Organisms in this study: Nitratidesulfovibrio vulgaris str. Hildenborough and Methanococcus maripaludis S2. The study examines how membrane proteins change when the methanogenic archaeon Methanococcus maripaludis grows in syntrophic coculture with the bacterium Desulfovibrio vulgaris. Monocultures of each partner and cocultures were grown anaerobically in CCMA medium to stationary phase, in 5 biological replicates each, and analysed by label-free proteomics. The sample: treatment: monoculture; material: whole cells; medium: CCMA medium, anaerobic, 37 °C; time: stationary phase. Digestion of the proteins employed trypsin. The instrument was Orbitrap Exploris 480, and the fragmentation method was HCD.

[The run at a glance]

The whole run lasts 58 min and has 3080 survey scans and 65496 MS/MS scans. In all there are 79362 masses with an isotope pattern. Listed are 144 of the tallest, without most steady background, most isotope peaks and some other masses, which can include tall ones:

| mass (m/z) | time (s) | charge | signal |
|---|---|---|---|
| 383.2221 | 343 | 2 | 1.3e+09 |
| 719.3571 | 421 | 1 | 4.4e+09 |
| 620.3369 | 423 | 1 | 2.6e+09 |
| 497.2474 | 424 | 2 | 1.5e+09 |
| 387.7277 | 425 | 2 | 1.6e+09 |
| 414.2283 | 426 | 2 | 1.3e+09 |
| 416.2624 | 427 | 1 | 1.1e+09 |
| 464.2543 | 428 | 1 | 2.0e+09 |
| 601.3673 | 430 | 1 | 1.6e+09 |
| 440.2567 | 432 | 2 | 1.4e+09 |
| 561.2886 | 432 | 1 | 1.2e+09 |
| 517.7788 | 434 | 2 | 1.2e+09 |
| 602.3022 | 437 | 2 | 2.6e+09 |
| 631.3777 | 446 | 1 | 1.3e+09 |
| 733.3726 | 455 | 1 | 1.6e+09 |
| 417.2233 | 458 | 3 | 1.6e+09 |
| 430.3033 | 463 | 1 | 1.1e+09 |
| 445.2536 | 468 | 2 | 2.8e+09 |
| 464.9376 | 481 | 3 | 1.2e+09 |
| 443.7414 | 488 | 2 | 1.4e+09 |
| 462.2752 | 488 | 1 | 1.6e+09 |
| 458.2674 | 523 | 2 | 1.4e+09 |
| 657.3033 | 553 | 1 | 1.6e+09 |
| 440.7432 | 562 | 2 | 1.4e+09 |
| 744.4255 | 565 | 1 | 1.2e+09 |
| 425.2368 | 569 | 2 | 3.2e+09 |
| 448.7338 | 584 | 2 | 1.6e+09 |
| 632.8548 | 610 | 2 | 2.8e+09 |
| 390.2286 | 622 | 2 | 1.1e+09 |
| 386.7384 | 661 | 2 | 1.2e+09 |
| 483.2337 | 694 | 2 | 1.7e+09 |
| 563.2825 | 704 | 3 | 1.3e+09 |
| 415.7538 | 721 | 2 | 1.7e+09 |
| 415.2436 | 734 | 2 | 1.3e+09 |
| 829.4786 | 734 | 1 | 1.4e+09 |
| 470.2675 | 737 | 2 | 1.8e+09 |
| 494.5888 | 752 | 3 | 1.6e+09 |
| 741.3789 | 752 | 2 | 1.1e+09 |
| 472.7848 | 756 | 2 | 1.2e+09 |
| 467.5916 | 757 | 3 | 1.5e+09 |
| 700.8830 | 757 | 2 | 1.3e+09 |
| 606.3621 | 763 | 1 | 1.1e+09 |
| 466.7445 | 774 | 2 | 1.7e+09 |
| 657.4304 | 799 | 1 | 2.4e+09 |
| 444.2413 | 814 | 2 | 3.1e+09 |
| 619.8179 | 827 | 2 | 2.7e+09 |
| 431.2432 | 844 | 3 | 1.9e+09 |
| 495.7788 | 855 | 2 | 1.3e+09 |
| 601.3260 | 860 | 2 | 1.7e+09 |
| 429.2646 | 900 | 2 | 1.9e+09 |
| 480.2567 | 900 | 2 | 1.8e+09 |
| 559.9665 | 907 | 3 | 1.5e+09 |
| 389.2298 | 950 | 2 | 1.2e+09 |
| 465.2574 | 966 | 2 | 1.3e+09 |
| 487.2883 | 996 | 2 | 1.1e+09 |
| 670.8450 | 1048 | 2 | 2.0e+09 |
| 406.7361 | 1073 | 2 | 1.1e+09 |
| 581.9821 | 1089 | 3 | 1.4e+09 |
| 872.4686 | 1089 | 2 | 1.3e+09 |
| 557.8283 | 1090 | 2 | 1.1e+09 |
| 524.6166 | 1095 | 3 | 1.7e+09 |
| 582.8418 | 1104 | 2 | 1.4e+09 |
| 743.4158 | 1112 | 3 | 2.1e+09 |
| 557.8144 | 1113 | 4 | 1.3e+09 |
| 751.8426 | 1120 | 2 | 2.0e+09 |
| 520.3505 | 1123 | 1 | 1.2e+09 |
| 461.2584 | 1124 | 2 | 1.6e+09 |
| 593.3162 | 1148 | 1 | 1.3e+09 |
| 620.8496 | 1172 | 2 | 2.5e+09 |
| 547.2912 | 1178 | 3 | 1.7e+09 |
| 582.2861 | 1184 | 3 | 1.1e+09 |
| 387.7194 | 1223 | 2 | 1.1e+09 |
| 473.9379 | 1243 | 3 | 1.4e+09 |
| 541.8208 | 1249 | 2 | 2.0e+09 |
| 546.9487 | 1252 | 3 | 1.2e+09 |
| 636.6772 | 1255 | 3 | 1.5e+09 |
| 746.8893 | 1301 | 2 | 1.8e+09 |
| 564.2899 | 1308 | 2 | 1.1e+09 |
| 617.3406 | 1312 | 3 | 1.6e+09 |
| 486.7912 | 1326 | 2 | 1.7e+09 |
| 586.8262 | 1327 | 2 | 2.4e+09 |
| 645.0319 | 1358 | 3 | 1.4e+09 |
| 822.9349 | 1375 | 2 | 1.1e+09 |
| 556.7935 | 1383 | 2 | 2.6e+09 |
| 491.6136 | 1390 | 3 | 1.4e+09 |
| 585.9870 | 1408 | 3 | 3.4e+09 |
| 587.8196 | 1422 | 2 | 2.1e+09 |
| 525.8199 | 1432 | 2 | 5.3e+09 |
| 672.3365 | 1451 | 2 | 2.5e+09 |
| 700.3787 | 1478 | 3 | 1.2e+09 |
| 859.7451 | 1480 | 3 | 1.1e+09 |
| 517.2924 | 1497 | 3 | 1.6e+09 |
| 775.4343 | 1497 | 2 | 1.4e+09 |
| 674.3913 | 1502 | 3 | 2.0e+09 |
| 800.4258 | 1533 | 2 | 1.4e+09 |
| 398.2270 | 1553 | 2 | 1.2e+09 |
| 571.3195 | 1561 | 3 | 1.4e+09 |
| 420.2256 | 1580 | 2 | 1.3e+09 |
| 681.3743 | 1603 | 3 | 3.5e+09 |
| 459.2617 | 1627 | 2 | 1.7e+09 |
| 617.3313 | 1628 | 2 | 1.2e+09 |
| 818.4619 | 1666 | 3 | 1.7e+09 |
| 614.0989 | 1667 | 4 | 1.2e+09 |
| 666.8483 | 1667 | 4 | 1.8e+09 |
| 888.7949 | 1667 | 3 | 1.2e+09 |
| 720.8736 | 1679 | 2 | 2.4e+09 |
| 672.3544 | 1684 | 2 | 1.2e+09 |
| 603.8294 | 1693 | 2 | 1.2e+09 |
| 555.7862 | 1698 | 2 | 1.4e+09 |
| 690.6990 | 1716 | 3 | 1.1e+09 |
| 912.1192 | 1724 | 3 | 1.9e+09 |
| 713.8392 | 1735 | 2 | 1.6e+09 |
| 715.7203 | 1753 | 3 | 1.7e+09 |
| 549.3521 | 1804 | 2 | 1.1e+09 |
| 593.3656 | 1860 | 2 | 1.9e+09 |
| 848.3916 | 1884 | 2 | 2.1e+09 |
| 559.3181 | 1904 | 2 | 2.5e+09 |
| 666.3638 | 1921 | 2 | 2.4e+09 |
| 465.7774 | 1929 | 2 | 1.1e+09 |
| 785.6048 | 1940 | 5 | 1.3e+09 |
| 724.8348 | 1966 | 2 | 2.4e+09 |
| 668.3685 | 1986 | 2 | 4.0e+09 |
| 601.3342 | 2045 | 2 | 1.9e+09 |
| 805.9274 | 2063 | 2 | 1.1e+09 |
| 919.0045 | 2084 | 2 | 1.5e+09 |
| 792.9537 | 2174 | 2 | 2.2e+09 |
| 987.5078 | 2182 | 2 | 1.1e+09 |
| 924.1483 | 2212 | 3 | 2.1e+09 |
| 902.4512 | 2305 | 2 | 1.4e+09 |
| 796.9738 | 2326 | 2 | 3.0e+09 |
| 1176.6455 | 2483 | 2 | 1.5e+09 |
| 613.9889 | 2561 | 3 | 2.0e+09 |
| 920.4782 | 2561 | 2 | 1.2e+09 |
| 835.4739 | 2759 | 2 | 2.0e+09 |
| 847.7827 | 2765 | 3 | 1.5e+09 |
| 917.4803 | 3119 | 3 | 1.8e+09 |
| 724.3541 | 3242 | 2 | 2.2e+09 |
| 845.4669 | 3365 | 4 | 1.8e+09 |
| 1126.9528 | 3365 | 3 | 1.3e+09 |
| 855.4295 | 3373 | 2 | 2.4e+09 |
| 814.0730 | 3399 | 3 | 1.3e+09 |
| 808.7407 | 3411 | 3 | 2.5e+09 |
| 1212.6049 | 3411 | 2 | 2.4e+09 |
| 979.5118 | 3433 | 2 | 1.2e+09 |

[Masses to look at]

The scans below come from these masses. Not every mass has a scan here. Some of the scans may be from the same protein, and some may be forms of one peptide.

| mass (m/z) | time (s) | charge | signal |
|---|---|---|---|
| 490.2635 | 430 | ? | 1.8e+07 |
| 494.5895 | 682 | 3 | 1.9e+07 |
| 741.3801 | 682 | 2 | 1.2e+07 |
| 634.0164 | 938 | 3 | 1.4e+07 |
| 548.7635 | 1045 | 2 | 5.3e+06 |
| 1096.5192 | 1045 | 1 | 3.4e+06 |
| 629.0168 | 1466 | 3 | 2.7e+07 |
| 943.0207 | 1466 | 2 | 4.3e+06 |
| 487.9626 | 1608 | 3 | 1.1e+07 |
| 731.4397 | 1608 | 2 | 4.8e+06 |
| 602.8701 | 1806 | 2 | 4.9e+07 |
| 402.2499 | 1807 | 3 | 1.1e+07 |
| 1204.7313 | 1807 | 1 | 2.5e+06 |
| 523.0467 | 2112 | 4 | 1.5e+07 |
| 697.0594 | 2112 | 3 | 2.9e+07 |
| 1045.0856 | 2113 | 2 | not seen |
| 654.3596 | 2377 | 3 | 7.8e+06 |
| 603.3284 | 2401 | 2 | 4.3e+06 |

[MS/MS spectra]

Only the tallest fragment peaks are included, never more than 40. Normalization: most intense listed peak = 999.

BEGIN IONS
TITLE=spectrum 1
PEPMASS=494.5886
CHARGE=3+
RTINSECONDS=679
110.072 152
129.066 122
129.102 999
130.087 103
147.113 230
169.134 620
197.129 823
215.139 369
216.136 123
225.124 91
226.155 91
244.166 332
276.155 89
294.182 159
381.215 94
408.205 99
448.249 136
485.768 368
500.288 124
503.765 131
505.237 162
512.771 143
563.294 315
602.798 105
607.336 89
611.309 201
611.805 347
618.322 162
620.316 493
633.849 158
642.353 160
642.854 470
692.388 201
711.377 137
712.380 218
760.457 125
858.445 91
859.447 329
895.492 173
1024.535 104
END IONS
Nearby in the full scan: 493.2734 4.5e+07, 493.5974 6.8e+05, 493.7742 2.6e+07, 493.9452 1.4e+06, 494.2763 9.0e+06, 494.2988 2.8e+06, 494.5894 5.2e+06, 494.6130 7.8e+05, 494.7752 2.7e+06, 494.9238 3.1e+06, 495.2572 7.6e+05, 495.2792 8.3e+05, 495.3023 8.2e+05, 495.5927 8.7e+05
Candidates, best first:
1) EINTESFEKKEK: 0.99
Protein: Signal recognition particle receptor FtsY (ftsY, Q6LZE6)
Marked peaks: {"y1-H2O": 129.102, "y1-NH3": 130.087, "y1": 147.113, "a2": 215.139, "b2-H2O": 225.124, "y2": 276.155, "y7(2+)": 448.249, "y8-H2O(2+)": 503.765, "y8(2+)": 512.771, "y9(2+)": 563.294, "y10-H2O(2+)": 611.309, "y10-NH3(2+)": 611.805, "y10(2+)": 620.316, "y7": 895.492, "y8": 1024.535}

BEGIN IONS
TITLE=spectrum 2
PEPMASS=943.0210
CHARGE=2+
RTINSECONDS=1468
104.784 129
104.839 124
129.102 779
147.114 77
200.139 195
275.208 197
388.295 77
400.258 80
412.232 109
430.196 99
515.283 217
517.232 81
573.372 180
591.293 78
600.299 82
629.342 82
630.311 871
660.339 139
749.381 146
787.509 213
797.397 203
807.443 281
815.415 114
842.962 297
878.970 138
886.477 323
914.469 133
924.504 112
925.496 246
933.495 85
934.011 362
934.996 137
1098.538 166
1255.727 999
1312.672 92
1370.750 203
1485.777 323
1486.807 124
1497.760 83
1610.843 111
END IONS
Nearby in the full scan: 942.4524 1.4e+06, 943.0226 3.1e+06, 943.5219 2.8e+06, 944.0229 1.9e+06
Candidates, best first:
1) ISAKDDPEEITINALKK: 0.99
Protein: Signal recognition particle receptor FtsY (ftsY, Q6LZE6)
Marked peaks: {"y1-H2O": 129.102, "y1": 147.114, "internal AK": 200.139, "y2": 275.208, "y3": 388.295, "b4": 400.258, "internal AKDD": 430.196, "b5": 515.283, "y5": 573.372, "b11-H2O(2+)": 591.293, "b11(2+)": 600.299, "b6": 630.311, "b14(2+)": 749.381, "y7": 787.509, "b15-NH3(2+)": 797.397, "y14(2+)": 807.443, "y15(2+)": 842.962, "y16(2+)": 886.477, "prec-H2O(2+)": 934.011, "b10": 1098.538, "y11": 1255.727, "b12": 1312.672, "y12": 1370.750, "y13": 1485.777, "b14": 1497.760, "b15": 1610.843}

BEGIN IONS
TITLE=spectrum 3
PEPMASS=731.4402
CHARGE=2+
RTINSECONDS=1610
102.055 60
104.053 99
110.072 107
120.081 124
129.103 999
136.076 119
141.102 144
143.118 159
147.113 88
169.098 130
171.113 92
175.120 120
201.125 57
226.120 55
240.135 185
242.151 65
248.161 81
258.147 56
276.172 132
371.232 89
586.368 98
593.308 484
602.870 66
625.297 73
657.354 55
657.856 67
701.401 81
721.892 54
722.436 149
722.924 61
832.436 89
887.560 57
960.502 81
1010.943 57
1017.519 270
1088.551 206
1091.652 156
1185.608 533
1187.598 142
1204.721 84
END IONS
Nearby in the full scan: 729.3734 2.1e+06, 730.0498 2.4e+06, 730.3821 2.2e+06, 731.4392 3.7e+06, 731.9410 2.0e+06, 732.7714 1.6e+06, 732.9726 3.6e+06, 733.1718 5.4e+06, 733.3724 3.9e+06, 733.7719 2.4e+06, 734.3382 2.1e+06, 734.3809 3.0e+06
Candidates, best first:
1) EKIGFLDKLAVTK: 0.90
Protein: Signal recognition particle receptor FtsY (ftsY, Q6LZE6)
Marked peaks: {"a1": 102.055, "F immonium": 120.081, "y1-H2O": 129.103, "y1": 147.113, "b2-H2O": 240.135, "y2": 248.161, "b2": 258.147, "b3": 371.232, "y11(2+)": 602.870, "prec-H2O(2+)": 722.436, "prec-NH3(2+)": 722.924, "y8": 887.560, "y10": 1091.652, "y11": 1204.721}

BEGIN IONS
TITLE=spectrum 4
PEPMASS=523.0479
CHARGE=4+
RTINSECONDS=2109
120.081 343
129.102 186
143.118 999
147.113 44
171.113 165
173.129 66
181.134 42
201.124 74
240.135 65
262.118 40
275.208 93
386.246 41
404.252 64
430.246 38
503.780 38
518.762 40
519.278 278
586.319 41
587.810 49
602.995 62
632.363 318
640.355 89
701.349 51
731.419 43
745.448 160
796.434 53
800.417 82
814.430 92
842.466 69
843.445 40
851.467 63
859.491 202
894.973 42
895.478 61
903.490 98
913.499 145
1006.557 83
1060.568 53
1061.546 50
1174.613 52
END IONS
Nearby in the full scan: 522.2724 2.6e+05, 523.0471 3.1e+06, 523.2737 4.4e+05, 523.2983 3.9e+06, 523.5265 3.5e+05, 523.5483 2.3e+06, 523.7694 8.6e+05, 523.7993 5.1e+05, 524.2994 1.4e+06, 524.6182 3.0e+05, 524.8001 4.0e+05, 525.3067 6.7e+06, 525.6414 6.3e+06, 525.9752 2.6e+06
Candidates, best first:
1) GILSQEKIDVFNLIDEKK: 0.99
Protein: Signal recognition particle receptor FtsY (ftsY, Q6LZE6)
Marked peaks: {"F immonium": 120.081, "y1-H2O": 129.102, "a2": 143.118, "y1": 147.113, "b2": 171.113, "internal LS-CO": 173.129, "internal LS": 201.124, "internal FN": 262.118, "y2": 275.208, "y3-H2O": 386.246, "y3": 404.252, "y7(2+)": 430.246, "y8(2+)": 503.780, "y4": 519.278, "y5": 632.363, "y16(3+)": 640.355, "y12(2+)": 731.419, "y6": 745.448, "y7-NH3": 842.466, "y14-NH3(2+)": 851.467, "y7": 859.491, "y15-NH3(2+)": 894.973, "y15-NH3(2+)+i": 895.478, "y15(2+)": 903.490, "y8": 1006.557}

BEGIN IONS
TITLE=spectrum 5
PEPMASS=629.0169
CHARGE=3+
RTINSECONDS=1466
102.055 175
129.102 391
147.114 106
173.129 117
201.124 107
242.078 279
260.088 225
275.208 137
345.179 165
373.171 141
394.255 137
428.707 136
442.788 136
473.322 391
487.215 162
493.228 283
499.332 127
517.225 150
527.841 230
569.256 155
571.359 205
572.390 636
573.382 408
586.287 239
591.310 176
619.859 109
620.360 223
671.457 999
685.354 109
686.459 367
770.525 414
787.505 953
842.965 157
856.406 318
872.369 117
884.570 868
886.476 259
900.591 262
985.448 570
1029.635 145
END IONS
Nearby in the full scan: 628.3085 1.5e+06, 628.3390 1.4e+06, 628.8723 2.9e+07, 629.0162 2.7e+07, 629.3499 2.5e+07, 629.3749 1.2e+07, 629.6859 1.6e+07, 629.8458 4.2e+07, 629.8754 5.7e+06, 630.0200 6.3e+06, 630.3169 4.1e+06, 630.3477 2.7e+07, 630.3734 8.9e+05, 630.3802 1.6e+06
The same neutral mass as scan 2, in a different charge state and at about the same time. Recurring here: scan 2's y1, y2, y5, y7, y15(2+) and y16(2+).
Candidates, best first:
1) ISAKDDPEEITINALKK: 0.99
Protein: Signal recognition particle receptor FtsY (ftsY, Q6LZE6)
Marked peaks: {"E immonium": 102.055, "y1-H2O": 129.102, "y1": 147.114, "a2": 173.129, "b2": 201.124, "y2": 275.208, "y7(2+)": 394.255, "b8(2+)": 428.707, "b9(2+)": 493.228, "y5": 573.382, "y11-NH3(2+)": 619.859, "y6": 686.459, "y7": 787.505, "y15(2+)": 842.965, "b8": 856.406, "y16(2+)": 886.476, "y8": 900.591, "b9": 985.448, "y9": 1029.635}
Probably mixed in: DSGLNVVVGLRK [z=2] - b3 260.088, b4 373.171, y4 473.322, b5 487.215, y5 572.390, b6 586.287, y6 671.457, b7 685.354, y7 770.525, y8 884.570

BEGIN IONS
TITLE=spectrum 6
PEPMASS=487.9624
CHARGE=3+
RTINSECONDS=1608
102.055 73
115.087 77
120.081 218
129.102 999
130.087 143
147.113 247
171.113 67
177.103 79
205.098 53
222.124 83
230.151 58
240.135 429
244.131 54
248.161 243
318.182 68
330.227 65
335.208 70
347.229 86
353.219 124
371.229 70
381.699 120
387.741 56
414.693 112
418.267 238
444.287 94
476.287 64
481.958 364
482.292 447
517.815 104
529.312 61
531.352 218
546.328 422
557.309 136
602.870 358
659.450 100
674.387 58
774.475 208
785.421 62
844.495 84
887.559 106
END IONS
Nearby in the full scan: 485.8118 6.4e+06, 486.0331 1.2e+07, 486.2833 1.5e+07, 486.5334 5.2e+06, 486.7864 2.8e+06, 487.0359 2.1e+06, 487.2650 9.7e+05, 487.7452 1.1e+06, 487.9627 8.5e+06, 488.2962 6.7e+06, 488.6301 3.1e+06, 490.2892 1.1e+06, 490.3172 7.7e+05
Same neutral mass as scan 3, in a different charge state and at about the same time. Shared peaks include scan 3's b3, y1, y2, y8 and y11(2+).
Candidates, best first:
1) EKIGFLDKLAVTK: 0.99
Protein: Signal recognition particle receptor FtsY (ftsY, Q6LZE6)
Marked peaks: {"a1": 102.055, "F immonium": 120.081, "y1-H2O": 129.102, "y1-NH3": 130.087, "y1": 147.113, "internal IG": 171.113, "internal GF-CO": 177.103, "internal GF": 205.098, "a2": 230.151, "b2-H2O": 240.135, "internal DK": 244.131, "y2": 248.161, "internal IGF": 318.182, "y6(2+)": 330.227, "y3": 347.229, "b3-H2O": 353.219, "b3": 371.229, "y7(2+)": 387.741, "y4": 418.267, "y8(2+)": 444.287, "prec-H2O(3+)": 481.958, "prec-H2O(3+)+i": 482.292, "y9(2+)": 517.815, "y5": 531.352, "y10(2+)": 546.328, "b5-H2O": 557.309, "y11(2+)": 602.870, "y6": 659.450, "y7": 774.475, "b7-H2O": 785.421, "y8": 887.559}

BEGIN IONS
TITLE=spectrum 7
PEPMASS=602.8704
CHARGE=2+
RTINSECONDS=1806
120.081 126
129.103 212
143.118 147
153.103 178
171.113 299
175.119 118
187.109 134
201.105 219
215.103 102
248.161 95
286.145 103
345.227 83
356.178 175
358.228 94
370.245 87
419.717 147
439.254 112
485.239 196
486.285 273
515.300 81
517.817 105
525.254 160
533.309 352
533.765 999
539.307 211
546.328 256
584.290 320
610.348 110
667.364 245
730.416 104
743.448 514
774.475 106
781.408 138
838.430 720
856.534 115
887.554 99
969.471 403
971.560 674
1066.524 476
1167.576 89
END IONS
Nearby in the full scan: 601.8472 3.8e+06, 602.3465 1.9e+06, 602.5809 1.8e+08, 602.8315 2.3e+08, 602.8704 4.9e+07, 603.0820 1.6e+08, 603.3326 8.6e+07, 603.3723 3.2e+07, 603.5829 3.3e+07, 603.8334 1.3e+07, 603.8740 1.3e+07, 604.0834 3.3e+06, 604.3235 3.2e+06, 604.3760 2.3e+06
Against scan 6, this peptide measures about 257.14 Da lighter. Shared peaks include scan 6's y2, y7, y8, y9(2+) and y10(2+).
Candidates, best first:
1) IGFLDKLAVTK: 0.99
Protein: Signal recognition particle receptor FtsY (ftsY, Q6LZE6)
Marked peaks: {"F immonium": 120.081, "y1-H2O": 129.103, "a2": 143.118, "b2-H2O": 153.103, "b2": 171.113, "y2": 248.161, "y9(2+)": 517.817, "y10(2+)": 546.328, "y7": 774.475, "y8": 887.554}
Probably mixed in: AGIKYPLIDVAVTPMGNGAGHAVR [z=4] - y1 175.119, y3 345.227, b4 370.245, b5 533.309, y5 539.307, y6 610.348, y7 667.364, b7 743.448, y8 781.408, y9 838.430, b8 856.534, y10 969.471, b9 971.560, y11 1066.524, y12 1167.576

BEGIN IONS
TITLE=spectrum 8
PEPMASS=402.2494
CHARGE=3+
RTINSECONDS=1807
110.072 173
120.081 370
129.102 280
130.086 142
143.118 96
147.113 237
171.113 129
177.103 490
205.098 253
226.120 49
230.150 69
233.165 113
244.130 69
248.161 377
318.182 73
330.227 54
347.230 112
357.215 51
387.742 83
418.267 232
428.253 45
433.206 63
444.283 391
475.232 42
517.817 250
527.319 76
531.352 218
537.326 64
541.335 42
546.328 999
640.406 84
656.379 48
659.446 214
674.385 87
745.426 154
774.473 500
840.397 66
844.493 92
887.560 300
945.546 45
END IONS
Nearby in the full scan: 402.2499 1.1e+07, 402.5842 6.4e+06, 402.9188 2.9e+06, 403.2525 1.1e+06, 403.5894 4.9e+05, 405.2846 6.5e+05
The same neutral mass as scan 7, in a different charge state and at about the same time. The peaks in common include scan 7's b2, y2, y7, y8, y9(2+) and y10(2+).
Candidates, best first:
1) IGFLDKLAVTK: 0.99
Protein: Signal recognition particle receptor FtsY (ftsY, Q6LZE6)
Marked peaks: {"F immonium": 120.081, "y1-H2O": 129.102, "y1-NH3": 130.086, "a2": 143.118, "y1": 147.113, "b2": 171.113, "internal GF-CO": 177.103, "internal GF": 205.098, "y2-H2O": 230.150, "internal DK": 244.130, "y2": 248.161, "b3": 318.182, "y6(2+)": 330.227, "y3": 347.230, "internal LDK": 357.215, "y7(2+)": 387.742, "y4": 418.267, "internal DKLA": 428.253, "internal GFLD": 433.206, "y8(2+)": 444.283, "y9(2+)": 517.817, "y5": 531.352, "y10-H2O(2+)": 537.326, "y10(2+)": 546.328, "b6-H2O": 656.379, "y6": 659.446, "b6": 674.385, "y7": 774.473, "y8": 887.560}

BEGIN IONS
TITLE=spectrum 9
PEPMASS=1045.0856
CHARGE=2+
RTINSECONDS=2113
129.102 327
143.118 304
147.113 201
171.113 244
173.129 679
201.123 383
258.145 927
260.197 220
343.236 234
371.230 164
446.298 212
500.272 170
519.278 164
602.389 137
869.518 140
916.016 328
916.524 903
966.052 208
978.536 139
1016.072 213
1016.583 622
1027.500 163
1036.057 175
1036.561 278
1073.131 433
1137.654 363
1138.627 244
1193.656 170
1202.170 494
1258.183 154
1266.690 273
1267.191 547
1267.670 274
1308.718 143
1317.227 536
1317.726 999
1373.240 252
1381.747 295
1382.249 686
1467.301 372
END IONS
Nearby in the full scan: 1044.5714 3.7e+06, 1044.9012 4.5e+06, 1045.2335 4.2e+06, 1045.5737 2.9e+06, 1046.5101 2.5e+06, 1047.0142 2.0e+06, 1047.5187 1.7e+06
The same neutral mass as scan 4, in a different charge state and at about the same time. Recurring here: scan 4's b2, y1 and y4.
Candidates, best first:
1) GILSQEKIDVFNLIDEKK: 0.85
Protein: Signal recognition particle receptor FtsY (ftsY, Q6LZE6)
Marked peaks: {"y1-H2O": 129.102, "a2": 143.118, "y1": 147.113, "b2": 171.113, "a4": 343.236, "b4": 371.230, "y4": 519.278, "b8": 869.518, "y17(2+)": 1016.583, "prec-NH3(2+)": 1036.561}

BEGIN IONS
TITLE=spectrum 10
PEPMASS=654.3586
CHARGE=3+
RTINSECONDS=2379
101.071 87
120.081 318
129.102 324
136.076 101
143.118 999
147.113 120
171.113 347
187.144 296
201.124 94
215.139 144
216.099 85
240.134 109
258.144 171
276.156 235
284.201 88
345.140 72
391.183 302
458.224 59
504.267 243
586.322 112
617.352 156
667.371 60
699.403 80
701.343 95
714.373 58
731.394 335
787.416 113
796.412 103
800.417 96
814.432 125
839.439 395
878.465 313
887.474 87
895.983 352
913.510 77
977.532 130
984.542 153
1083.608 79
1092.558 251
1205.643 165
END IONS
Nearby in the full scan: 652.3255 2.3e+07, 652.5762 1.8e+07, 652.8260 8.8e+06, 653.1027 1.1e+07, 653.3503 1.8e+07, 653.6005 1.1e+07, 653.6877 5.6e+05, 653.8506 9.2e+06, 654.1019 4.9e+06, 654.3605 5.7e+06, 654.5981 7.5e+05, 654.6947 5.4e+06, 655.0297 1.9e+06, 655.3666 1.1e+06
Against scan 9, the neutral mass is about 128.10 Da lighter. Shared peaks include that scan's b2 and y1. Shifted by that mass: that scan's y4 to 391.183 (y3 here).
Candidates, best first:
1) GILSQEKIDVFNLIDEK: 0.99
Protein: Signal recognition particle receptor FtsY (ftsY, Q6LZE6)
Marked peaks: {"Q immonium": 101.071, "F immonium": 120.081, "y1-H2O": 129.102, "a2": 143.118, "y1": 147.113, "b2": 171.113, "internal LS": 201.124, "internal SQ": 216.099, "y2-H2O": 258.144, "y2": 276.156, "b3": 284.201, "internal SQE": 345.140, "y3": 391.183, "internal LSQE": 458.224, "y4": 504.267, "y5": 617.352, "y11(2+)": 667.371, "y6-NH3": 714.373, "y6": 731.394, "y13-NH3(2+)": 787.416, "y14(2+)": 839.439, "y7": 878.465, "y15-NH3(2+)": 887.474, "y15(2+)": 895.983, "y8": 977.532, "b9": 984.542, "b10": 1083.608, "y9": 1092.558, "y10": 1205.643}

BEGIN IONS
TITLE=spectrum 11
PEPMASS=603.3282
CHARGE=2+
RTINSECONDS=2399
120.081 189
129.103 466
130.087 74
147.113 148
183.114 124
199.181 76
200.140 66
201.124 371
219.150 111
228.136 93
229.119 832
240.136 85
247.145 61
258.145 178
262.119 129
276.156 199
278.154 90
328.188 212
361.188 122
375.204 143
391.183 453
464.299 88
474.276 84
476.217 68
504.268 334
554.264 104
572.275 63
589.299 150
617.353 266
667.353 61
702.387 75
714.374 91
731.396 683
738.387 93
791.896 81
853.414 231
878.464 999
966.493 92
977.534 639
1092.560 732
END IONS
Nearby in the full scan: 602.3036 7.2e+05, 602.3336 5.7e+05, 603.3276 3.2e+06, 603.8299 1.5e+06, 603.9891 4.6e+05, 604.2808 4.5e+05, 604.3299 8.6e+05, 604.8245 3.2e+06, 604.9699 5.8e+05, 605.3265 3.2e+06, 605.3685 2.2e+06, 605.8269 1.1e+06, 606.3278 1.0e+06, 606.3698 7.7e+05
Compared with scan 10, the neutral mass is about 755.41 Da lighter. Shared peaks include that scan's y2, y3, y4, y5, y6, y7, y8 and y9. Shifted by that mass: that scan's b10 to 328.188 (b3 here).
Candidates, best first:
1) IDVFNLIDEK: 0.99
Protein: Signal recognition particle receptor FtsY (ftsY, Q6LZE6)
Marked peaks: {"F immonium": 120.081, "y1-H2O": 129.103, "y1-NH3": 130.087, "y1": 147.113, "internal NL-CO": 200.140, "a2": 201.124, "internal VF-CO": 219.150, "internal NL": 228.136, "b2": 229.119, "internal VF": 247.145, "y2-H2O": 258.145, "internal FN": 262.119, "y2": 276.156, "b3": 328.188, "internal VFN": 361.188, "internal FNL": 375.204, "y3": 391.183, "internal VFNL": 474.276, "internal DVFN": 476.217, "y4": 504.268, "b5-NH3": 572.275, "b5": 589.299, "y5": 617.353, "b6": 702.387, "y6-NH3": 714.374, "y6": 731.396, "y7": 878.464, "y8": 977.534, "y9": 1092.560}

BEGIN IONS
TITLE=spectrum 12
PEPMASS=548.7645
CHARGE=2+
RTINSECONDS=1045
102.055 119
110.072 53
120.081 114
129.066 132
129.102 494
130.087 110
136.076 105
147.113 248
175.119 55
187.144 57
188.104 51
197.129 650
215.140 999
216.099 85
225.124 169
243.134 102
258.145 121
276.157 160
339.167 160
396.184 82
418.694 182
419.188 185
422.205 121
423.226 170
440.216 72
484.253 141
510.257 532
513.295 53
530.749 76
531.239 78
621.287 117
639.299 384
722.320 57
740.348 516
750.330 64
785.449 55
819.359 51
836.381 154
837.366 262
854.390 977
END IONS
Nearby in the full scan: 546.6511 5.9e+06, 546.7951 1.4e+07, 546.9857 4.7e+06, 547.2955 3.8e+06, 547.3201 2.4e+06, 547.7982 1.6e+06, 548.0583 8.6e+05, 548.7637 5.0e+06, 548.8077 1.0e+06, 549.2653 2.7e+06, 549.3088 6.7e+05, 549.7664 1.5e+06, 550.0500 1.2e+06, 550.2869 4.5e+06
Relative to scan 1, the neutral mass is about 385.23 Da lighter. Recurring here: scan 1's y1 and y2. Moved by the same mass: that scan's y7 to 510.257 (y4 here), y8 to 639.299 (y5 here).
Candidates, best first:
1) EINTESFEK: 0.99
Protein: Signal recognition particle receptor FtsY (ftsY, Q6LZE6)
Marked peaks: {"a1": 102.055, "F immonium": 120.081, "y1-H2O": 129.102, "y1-NH3": 130.087, "y1": 147.113, "internal NT-CO": 188.104, "a2": 215.140, "internal NT": 216.099, "b2-H2O": 225.124, "b2": 243.134, "y2-H2O": 258.145, "y2": 276.157, "b3-H2O": 339.167, "y7-H2O(2+)": 418.694, "y7-NH3(2+)": 419.188, "y3": 423.226, "b4-H2O": 440.216, "y4": 510.257, "y5-H2O": 621.287, "y5": 639.299, "y6": 740.348, "y7-H2O": 836.381, "y7-NH3": 837.366, "y7": 854.390}

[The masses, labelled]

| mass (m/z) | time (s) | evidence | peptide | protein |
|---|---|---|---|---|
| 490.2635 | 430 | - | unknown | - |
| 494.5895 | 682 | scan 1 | EINTESFEKKEK | ftsY |
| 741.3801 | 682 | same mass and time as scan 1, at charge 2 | EINTESFEKKEK | ftsY |
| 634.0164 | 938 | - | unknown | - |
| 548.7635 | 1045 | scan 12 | EINTESFEK | ftsY |
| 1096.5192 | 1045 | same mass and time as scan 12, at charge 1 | EINTESFEK | ftsY |
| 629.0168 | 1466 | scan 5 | ISAKDDPEEITINALKK | ftsY |
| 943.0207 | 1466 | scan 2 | ISAKDDPEEITINALKK | ftsY |
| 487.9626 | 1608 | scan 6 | EKIGFLDKLAVTK | ftsY |
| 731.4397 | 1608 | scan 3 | EKIGFLDKLAVTK | ftsY |
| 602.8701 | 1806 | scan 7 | IGFLDKLAVTK | ftsY |
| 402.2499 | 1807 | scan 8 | IGFLDKLAVTK | ftsY |
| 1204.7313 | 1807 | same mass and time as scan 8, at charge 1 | IGFLDKLAVTK | ftsY |
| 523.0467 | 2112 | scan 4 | GILSQEKIDVFNLIDEKK | ftsY |
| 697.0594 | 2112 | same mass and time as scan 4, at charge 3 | GILSQEKIDVFNLIDEKK | ftsY |
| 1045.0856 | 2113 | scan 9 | GILSQEKIDVFNLIDEKK | ftsY |
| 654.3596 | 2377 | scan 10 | GILSQEKIDVFNLIDEK | ftsY |
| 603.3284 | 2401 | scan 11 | IDVFNLIDEK | ftsY |

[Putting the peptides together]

- Scans 1, 2, 3, 4, 5, 6, 7, 8, 9, 10, 11 and 12: 8 peptides of Signal recognition particle receptor FtsY (ftsY, Q6LZE6). These scans cover residues 58-80, 134-150 and 154-171 of its 383 residues.